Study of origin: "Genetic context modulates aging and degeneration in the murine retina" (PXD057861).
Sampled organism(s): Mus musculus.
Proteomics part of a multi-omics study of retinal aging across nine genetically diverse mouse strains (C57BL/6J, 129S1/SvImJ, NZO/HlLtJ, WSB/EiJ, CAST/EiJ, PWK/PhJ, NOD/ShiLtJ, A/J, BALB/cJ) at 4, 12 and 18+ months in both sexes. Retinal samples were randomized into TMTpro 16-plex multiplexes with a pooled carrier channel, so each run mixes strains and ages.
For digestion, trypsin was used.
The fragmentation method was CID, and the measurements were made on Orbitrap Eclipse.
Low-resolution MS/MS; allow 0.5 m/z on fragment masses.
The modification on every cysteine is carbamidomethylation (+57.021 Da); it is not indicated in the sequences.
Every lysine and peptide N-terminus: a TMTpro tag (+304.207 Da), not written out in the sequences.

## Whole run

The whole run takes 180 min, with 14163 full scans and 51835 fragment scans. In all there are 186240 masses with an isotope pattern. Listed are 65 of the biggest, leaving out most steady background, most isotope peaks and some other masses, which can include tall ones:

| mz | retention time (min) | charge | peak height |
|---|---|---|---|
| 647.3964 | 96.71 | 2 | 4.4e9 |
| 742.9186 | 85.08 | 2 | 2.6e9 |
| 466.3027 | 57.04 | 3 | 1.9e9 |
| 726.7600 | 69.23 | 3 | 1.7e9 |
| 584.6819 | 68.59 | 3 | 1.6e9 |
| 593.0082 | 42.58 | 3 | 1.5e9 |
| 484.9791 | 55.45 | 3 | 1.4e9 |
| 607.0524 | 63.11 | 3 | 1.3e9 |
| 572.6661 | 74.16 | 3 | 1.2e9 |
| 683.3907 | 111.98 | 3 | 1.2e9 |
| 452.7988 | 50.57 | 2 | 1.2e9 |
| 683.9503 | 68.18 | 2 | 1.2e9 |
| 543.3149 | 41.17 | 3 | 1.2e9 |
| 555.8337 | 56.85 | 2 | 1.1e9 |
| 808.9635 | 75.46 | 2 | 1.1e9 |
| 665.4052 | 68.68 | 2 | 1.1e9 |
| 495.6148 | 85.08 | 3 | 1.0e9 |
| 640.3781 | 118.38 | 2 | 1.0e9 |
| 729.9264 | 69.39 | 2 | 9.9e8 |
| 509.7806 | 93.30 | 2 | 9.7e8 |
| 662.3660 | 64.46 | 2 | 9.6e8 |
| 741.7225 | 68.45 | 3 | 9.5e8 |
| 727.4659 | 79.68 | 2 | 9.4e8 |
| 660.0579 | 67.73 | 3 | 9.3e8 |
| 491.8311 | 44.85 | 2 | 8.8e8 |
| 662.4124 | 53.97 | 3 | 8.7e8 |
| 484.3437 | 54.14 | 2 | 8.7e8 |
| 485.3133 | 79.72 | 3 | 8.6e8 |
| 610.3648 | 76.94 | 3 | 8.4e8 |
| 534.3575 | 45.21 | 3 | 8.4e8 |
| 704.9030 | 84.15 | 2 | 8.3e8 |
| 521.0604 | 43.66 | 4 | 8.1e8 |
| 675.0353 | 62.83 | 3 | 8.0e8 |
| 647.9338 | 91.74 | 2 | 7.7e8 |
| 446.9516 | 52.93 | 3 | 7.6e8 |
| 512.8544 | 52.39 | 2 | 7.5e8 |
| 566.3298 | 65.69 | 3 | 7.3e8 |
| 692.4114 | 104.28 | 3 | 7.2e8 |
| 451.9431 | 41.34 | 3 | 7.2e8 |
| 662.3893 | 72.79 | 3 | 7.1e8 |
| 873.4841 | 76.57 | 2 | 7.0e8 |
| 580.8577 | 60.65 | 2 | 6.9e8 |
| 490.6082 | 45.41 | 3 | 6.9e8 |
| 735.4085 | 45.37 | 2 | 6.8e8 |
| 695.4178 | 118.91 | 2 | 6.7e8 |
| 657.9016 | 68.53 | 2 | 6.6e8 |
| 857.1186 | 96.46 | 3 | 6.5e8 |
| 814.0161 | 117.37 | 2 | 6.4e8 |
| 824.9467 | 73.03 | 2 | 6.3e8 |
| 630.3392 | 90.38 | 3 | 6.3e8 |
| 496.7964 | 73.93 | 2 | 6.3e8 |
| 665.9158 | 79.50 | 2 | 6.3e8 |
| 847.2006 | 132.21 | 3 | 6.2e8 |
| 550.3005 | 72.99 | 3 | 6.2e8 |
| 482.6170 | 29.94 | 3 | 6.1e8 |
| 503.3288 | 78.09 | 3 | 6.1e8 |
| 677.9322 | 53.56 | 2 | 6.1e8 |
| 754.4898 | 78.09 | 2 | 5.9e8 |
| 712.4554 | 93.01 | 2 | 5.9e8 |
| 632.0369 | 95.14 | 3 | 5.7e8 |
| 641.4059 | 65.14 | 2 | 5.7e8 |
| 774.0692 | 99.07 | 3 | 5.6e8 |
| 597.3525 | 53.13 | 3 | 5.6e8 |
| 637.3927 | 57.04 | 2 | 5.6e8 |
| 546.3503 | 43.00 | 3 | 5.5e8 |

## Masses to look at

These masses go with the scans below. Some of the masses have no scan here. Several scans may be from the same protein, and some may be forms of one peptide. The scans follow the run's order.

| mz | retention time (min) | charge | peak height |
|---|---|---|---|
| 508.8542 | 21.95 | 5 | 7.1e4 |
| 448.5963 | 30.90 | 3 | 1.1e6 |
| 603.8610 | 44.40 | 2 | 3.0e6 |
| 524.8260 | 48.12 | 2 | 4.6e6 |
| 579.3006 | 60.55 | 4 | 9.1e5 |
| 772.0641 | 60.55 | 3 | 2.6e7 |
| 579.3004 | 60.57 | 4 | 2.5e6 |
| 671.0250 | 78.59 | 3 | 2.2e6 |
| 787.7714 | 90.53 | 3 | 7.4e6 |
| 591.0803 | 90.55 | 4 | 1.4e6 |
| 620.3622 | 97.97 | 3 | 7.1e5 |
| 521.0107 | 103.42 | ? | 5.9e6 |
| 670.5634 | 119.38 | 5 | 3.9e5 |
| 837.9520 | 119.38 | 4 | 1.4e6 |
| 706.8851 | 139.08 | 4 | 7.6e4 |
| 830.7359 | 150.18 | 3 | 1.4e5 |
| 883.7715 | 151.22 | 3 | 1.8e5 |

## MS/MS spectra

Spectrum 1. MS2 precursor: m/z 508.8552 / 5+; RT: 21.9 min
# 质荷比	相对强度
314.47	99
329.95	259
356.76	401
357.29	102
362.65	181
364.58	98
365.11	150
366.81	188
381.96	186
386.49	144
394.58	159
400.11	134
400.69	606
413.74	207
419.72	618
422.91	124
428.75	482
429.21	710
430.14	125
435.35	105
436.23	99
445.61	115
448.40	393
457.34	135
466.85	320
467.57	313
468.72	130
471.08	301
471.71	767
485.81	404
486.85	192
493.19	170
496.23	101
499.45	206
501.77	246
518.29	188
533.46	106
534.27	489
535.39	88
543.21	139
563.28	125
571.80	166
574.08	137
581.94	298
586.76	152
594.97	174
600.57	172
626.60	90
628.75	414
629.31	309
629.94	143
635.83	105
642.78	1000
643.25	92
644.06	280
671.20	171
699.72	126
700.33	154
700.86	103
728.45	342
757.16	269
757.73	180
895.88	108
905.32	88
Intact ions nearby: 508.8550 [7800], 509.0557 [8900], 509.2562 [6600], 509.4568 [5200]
Proposed peptides:
#1 AHSAGAAASGGGGPQAQAHGEPHGR	98%
Marked peaks:
642.78	y12^2
429.21	y12^3
757.16	y16^2
571.80	b11^2
628.75	b13^2
600.57	b12^2 or b3
728.45	b5 or y15^2

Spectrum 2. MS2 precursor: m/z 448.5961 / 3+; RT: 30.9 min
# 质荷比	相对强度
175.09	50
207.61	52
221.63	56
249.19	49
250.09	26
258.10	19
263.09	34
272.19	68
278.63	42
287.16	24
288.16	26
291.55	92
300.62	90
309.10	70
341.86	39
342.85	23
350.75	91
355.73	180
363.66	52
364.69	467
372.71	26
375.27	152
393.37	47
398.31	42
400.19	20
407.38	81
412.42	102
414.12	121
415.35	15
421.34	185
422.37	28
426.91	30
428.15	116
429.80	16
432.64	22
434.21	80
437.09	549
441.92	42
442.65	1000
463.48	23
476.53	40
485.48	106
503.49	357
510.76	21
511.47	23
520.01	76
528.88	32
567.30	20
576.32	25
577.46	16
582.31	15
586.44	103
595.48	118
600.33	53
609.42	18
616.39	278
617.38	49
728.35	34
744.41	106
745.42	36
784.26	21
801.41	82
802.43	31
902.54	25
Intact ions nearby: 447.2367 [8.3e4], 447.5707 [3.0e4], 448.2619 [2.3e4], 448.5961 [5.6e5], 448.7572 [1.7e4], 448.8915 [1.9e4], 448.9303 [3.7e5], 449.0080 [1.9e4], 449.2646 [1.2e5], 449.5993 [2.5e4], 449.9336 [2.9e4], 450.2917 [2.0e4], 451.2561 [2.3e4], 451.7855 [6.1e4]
Proposed peptides:
#1 HTGQLQSIR	99%
Marked peaks:
175.09	y1
288.16	y2
375.27	y3
503.49	y4
616.39	y5
744.41	y6
372.71	y6^2
801.41	y7
902.54	y8
600.33	b3
300.62	b3^2
728.35	b4
364.69	b4^2
421.34	b5^2
485.48	b6^2
528.88	b7^2
355.73	b4-18^2
412.42	b5-18^2
442.65	precursor-18^3
617.38	y5+i
745.42	y6+i
802.43	y7+i

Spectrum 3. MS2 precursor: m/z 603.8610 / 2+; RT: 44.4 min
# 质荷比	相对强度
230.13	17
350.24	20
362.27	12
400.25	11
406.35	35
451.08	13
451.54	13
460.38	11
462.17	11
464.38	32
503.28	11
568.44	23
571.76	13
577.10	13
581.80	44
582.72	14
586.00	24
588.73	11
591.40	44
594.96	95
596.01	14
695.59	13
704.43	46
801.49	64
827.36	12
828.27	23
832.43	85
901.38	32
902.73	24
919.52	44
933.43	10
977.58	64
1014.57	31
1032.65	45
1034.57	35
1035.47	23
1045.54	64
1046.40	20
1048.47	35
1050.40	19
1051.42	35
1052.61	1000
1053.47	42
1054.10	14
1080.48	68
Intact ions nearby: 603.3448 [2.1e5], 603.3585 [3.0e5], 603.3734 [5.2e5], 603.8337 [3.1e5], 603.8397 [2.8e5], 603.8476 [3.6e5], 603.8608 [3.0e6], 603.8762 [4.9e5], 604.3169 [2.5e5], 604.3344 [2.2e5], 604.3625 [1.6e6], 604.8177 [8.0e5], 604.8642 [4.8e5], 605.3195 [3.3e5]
Proposed peptides:
#1 TGQLQSIR	99%
Marked peaks:
801.49	y7
406.35	b1
591.40	b3
704.43	b4
832.43	b5
919.52	b6
1032.65	b7
1014.57	b7-18
594.96	precursor-18^2

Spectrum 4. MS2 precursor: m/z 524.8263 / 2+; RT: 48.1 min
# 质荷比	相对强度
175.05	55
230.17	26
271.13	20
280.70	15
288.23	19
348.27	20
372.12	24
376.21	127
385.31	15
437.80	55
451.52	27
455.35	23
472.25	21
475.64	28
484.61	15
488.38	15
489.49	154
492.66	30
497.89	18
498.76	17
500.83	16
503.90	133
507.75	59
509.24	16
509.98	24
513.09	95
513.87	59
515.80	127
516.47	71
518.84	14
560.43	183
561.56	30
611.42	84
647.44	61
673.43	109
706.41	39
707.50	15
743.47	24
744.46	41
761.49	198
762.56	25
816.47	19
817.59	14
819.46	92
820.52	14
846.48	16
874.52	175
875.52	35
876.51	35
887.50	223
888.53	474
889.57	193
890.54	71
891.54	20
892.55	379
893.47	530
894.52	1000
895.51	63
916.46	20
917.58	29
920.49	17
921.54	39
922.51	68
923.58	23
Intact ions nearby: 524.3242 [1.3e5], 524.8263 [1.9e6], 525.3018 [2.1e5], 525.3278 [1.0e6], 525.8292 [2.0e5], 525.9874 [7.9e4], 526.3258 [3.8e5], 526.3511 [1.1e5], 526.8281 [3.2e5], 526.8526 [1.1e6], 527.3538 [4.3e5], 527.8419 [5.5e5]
Proposed peptides:
#1 ALASNLR	99%
Marked peaks:
175.05	y1
673.43	y6
376.21	b1
647.44	b4
761.49	b5
874.52	b6
472.25	y4-17
743.47	b5-18
744.46	b5-17
348.27	a1
489.49	b2 or y4
560.43	b3 or y5
515.80	precursor-18^2
762.56	b5+i
875.52	b6+i

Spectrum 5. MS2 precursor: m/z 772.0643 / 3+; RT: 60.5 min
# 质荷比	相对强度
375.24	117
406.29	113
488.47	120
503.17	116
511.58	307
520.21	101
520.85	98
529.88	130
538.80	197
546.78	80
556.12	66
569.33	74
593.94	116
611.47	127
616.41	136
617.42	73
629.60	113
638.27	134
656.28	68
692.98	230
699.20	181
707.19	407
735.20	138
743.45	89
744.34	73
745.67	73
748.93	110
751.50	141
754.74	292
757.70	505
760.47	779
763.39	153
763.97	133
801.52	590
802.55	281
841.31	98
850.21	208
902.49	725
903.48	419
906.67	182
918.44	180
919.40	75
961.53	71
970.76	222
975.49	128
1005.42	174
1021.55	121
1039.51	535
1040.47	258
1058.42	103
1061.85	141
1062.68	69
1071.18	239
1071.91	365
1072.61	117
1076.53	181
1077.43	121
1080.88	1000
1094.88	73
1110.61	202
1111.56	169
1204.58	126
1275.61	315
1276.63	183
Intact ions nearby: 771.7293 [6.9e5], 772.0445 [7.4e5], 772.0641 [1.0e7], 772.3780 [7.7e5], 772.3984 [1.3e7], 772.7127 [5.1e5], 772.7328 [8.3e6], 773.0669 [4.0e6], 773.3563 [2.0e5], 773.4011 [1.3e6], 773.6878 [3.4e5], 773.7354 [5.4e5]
Against scan 2, the neutral mass is about 970.40 Da heavier. Recurring here: that scan's y3, y4, y5, y7 and y8. Shifted by that mass, divided by the ion's charge: that scan's b4^2 to 850.21 (b13^2 here), b5^2 to 906.67 (b14^2 here), b6^2 to 970.76 (b15^2 here).
Proposed peptides:
#1 TYSDFGTQAHTGQLQSIR	99%
Marked peaks:
375.24	y3
503.17	y4
616.41	y5
801.52	y7
902.49	y8
1039.51	y9
520.21	y9^2
1110.61	y10
556.12	y10^2
699.20	y13^2
406.29	b1
569.33	b2
656.28	b3
918.44	b5
975.49	b6
1076.53	b7
1204.58	b8
1275.61	b9
707.19	b10^2
757.70	b11^2
850.21	b13^2
906.67	b14^2
970.76	b15^2
1021.55	y9-18
1058.42	b7-18
961.53	b15-18^2
638.27	b9^2 or b3-18
617.42	y5+i
802.55	y7+i
903.48	y8+i
919.40	b5+i
1040.47	y9+i
1077.43	b7+i
1111.56	y10+i
1276.63	b9+i

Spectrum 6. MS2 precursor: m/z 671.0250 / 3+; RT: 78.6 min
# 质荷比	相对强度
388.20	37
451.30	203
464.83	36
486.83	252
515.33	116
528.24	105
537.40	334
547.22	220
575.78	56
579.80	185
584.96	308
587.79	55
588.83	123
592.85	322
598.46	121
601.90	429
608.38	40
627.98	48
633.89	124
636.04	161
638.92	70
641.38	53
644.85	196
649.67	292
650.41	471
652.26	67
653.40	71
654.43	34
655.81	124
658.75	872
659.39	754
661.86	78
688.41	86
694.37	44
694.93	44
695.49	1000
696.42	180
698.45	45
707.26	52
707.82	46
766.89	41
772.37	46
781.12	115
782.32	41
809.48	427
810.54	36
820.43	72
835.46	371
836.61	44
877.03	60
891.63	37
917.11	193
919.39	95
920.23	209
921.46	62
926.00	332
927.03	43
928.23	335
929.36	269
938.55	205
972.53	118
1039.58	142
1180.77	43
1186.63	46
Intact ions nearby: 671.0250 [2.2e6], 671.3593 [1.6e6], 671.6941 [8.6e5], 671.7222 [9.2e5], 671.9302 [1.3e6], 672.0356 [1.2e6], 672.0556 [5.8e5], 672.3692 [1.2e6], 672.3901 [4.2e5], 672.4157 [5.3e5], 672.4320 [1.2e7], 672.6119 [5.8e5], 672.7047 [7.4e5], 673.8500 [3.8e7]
Proposed peptides:
#1 GYYFHTENPFK	99%
Marked peaks:
451.30	y1
598.46	y2
695.49	y3
809.48	y4
938.55	y5
1039.58	y6
588.83	y7^2
688.41	b3
835.46	b4
972.53	b5
486.83	b5^2
537.40	b6^2
601.90	b7^2
658.75	b8^2
707.26	b9^2
781.12	b10^2
579.80	y7-18^2
653.40	y8-18^2
528.24	b6-18^2
592.85	b7-18^2
698.45	b9-18^2
696.42	y3+i
810.54	y4+i
836.61	b4+i

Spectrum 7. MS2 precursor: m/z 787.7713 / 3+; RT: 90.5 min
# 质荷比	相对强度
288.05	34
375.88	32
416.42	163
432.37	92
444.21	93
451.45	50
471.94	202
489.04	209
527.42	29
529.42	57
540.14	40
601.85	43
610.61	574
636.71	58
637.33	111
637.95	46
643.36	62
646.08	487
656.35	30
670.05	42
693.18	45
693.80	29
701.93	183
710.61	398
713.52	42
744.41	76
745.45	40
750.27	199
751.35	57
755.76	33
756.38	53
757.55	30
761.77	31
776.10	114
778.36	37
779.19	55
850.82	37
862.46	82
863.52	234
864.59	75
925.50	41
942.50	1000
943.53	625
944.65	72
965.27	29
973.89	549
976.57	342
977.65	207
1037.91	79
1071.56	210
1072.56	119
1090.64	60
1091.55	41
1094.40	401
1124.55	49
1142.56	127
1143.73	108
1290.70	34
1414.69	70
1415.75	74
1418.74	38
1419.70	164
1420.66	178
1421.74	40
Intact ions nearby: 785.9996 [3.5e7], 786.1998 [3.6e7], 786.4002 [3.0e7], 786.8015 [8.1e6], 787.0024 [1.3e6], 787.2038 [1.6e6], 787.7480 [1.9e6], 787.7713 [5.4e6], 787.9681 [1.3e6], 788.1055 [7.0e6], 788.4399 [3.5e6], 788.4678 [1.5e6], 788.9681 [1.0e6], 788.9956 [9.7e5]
Proposed peptides:
#1 ASSSILINEAEPTTNIQIR	99%
Marked peaks:
288.05	y2
416.42	y3
529.42	y4
643.36	y5
744.41	y6
942.50	y8
471.94	y8^2
1071.56	y9
1142.56	y10
637.33	b4
863.52	b6
432.37	b6^2
976.57	b7
489.04	b7^2
1090.64	b8
610.61	b9^2
1290.70	b10
646.08	b10^2
1419.70	b11
710.61	b11^2
973.89	b16^2
1094.40	b18^2
925.50	y8-17
1124.55	y10-18
745.45	y6+i
864.59	b6+i
943.53	y8+i
977.65	b7+i
1091.55	b8+i
1143.73	y10+i
1420.66	b11+i

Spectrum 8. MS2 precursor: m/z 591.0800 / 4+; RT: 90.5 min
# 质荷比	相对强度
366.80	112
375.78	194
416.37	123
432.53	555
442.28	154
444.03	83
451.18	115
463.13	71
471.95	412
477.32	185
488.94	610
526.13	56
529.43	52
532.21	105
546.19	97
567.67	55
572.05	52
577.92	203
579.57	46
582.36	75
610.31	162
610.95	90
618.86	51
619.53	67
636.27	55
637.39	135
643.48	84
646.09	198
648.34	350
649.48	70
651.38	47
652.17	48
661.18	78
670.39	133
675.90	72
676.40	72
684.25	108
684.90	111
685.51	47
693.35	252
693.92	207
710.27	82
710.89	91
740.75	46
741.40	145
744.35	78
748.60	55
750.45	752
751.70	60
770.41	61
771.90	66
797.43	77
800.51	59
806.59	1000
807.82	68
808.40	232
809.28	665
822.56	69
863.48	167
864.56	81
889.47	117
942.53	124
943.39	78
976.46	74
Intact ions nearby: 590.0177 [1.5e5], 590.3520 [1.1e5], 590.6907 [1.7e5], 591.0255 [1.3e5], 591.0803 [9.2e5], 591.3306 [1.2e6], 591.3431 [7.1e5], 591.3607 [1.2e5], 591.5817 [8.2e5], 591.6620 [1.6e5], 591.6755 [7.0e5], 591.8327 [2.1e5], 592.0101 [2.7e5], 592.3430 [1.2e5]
Same neutral mass as scan 7, in a different charge state and at about the same time. The peaks in common include that scan's b10^2, b11^2, y3, y4, y5, y6, y8 and y8^2.
Proposed peptides:
#1 ASSSILINEAEPTTNIQIR	99%
Marked peaks:
416.37	y3
529.43	y4
643.48	y5
744.35	y6
942.53	y8
471.95	y8^2
572.05	y10^2
693.35	y12^2
806.59	y14^2
637.39	b4
750.45	b5
863.48	b6
488.94	b7^2
610.31	b9^2
646.09	b10^2
710.27	b11^2
809.28	b13^2
864.56	b6+i
943.39	y8+i

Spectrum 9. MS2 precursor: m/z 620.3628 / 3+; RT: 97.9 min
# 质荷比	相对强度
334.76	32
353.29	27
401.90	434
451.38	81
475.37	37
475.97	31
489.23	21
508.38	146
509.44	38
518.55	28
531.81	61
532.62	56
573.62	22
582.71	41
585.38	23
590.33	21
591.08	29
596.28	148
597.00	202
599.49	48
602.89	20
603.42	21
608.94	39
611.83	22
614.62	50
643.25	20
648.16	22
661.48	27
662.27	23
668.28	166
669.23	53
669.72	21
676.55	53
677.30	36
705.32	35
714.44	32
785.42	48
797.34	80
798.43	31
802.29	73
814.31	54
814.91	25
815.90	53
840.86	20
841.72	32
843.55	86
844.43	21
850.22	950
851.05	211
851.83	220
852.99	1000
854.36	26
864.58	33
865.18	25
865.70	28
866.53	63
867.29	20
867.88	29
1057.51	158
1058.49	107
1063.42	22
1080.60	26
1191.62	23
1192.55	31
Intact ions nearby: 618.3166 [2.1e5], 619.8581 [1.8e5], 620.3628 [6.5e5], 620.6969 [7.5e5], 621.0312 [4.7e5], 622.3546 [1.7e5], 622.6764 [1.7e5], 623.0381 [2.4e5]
Proposed peptides:
#1 RLIDFLECGK	99%
Marked peaks:
451.38	y1
508.38	y2
668.28	y3
797.34	y4
1057.51	y6
643.25	y8^2
401.90	b4^2
475.37	b5^2
531.81	b6^2
1191.62	b7
596.28	b7^2
785.42	b4-17
509.44	y2+i
669.23	y3+i
798.43	y4+i
1058.49	y6+i

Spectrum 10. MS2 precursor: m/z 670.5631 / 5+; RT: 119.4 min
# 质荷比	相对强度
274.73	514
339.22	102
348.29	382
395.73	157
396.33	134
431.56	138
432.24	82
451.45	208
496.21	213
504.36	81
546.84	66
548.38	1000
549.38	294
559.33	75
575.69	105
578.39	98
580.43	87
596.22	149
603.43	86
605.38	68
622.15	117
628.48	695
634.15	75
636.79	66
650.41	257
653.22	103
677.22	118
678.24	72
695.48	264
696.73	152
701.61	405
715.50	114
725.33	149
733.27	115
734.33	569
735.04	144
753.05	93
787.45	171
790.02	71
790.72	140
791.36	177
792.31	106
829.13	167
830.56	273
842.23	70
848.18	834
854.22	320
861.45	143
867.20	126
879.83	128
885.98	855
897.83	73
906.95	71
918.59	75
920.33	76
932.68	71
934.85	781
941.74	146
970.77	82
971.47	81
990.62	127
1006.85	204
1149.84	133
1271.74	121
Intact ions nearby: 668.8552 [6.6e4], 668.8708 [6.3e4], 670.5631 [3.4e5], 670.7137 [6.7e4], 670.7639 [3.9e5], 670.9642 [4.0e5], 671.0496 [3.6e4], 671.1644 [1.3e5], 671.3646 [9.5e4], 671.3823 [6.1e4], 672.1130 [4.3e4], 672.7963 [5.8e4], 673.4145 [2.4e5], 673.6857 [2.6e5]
Proposed peptides:
#1 LCVIAECGELKEGDDWGIFPK	99%
Marked peaks:
451.45	y1
548.38	y2
274.73	y2^2
695.48	y3
348.29	y3^2
734.33	y10^2
634.15	y11^3
787.45	y15^3
854.22	y17^3
578.39	b2
861.45	b5
990.62	b6
1149.84	b15^2
932.68	b11-18^2
725.33	b10^2 or y10-18^2
941.74	b11^2 or y11-18^2
549.38	y2+i

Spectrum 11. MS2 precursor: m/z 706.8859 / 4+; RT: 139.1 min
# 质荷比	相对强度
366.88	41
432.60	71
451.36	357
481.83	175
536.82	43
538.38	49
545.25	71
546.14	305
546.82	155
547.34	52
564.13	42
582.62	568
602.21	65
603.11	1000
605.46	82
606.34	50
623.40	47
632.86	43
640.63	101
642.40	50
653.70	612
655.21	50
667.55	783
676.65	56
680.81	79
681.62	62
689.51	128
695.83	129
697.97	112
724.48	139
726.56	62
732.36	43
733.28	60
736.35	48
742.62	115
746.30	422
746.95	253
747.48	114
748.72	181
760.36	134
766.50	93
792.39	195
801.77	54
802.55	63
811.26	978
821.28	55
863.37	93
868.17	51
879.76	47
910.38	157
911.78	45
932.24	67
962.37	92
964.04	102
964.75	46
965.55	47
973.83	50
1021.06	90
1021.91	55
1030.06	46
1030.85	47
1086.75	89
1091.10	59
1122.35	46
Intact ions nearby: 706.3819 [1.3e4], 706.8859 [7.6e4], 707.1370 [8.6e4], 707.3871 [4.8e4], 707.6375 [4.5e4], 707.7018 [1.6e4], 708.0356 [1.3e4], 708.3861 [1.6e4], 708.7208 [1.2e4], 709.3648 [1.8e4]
Proposed peptides:
#1 CAPVMVELEGETDPLLIAMK	99%
Marked peaks:
451.36	y1
582.62	y2
766.50	y4
879.76	y5
746.30	y11^2
932.24	y14^2
732.36	b4
863.37	b5
962.37	b6
481.83	b6^2
667.55	b9^2
695.83	b10^2
760.36	b11^2
1030.06	b16^2
1086.75	b17^2
1122.35	b18^2
1021.06	b16-18^2
605.46	a3
603.11	y8^2 or b8^2
653.70	y9^2 or y3
811.26	y12^2 or b12^2

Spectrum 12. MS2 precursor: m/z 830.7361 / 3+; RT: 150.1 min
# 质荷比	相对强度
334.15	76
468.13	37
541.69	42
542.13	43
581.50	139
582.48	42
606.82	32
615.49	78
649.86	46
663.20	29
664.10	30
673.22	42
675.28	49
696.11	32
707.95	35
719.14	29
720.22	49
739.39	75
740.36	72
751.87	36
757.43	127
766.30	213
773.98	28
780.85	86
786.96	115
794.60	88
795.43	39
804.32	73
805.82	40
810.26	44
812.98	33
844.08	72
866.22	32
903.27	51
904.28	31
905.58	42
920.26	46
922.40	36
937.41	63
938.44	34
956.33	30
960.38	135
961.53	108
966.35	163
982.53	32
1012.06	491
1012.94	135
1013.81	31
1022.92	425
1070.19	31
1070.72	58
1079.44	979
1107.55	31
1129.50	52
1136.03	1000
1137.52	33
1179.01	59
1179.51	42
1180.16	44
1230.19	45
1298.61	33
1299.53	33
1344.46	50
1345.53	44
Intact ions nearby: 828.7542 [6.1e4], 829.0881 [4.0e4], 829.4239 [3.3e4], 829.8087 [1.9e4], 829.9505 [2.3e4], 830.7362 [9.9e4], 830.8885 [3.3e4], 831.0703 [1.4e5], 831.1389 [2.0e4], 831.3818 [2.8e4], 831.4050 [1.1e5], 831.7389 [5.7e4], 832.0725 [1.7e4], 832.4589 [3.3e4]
Proposed peptides:
#1 YLPDGSYEDWGVDELIISD	90%
Marked peaks:
334.15	y3
804.32	y7
960.38	y9
1012.06	y18^2
468.13	b1
937.41	b6
1344.46	b9
766.30	b10^2
794.60	b11^2
966.35	b14^2
1022.92	b15^2
1079.44	b16^2
1136.03	b17^2
1179.01	b18^2
938.44	b6+i
1345.53	b9+i

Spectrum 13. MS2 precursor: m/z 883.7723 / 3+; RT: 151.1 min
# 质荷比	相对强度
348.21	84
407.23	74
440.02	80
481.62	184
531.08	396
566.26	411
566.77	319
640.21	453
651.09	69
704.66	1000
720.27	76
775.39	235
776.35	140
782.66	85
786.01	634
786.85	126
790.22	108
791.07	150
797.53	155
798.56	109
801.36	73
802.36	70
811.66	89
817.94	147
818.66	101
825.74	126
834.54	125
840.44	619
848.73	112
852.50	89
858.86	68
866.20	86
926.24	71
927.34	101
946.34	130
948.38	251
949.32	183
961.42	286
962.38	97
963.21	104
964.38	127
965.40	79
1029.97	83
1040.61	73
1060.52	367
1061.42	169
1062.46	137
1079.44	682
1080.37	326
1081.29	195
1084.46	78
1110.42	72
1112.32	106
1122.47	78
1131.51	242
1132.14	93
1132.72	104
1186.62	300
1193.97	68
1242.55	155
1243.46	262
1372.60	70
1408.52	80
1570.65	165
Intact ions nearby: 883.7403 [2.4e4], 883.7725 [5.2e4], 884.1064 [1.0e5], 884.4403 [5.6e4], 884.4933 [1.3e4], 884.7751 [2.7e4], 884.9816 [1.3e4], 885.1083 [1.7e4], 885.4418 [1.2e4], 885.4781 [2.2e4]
Proposed peptides:
#1 VENGAWVAFEYPDFQGQQFI	90%
Marked peaks:
407.23	y3
720.27	y6
1079.44	y9
1242.55	y10
775.39	b5
961.42	b6
1060.52	b7
1131.51	b8
566.26	b8^2
704.66	b10^2
1570.65	b11
786.01	b11^2
834.54	b12^2
1029.97	b15^2
1122.47	b17^2
964.38	y8-18
776.35	b5+i
962.38	b6+i
1080.37	y9+i

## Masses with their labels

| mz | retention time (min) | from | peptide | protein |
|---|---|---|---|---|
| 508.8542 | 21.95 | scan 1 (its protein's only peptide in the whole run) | AHSAGAAASGGGGPQAQAHGEPHGR | Mepce (rests on one peptide) |
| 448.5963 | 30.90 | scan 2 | HTGQLQSIR | Cryba2 |
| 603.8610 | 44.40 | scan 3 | TGQLQSIR | Cryba2 |
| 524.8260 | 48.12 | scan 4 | ALASNLR | Aldh3a1 |
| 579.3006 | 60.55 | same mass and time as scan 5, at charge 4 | TYSDFGTQAHTGQLQSIR | Cryba2 |
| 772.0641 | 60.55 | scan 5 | TYSDFGTQAHTGQLQSIR | Cryba2 |
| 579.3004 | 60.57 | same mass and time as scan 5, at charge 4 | TYSDFGTQAHTGQLQSIR | Cryba2 |
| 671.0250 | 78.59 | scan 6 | GYYFHTENPFK | Pex5l |
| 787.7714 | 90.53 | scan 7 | ASSSILINEAEPTTNIQIR | Nsfl1c |
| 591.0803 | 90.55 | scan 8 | ASSSILINEAEPTTNIQIR | Nsfl1c |
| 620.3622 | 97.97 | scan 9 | RLIDFLECGK | Ddx5 |
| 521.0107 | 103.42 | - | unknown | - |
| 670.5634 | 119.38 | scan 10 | LCVIAECGELKEGDDWGIFPK | Ppid |
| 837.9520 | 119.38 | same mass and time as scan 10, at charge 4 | LCVIAECGELKEGDDWGIFPK | Ppid |
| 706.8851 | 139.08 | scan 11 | CAPVMVELEGETDPLLIAMK | Polr2f |
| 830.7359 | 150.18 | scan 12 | YLPDGSYEDWGVDELIISD | Polr2f |
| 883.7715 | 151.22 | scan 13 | VENGAWVAFEYPDFQGQQFI | Cryba2 |

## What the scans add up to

- Scans 2, 3, 5 and 13: 4 peptides of Beta-crystallin A2 (Cryba2, Q9JJV1). These scans cover residues 50-69 and 176-193 of its 197 residues.
- Scans 11 and 12: 2 peptides of DNA-directed RNA polymerases I, II, and III subunit RPABC2 (Polr2f, P61219). These scans cover residues 76-95 and 109-127 of its 127 residues.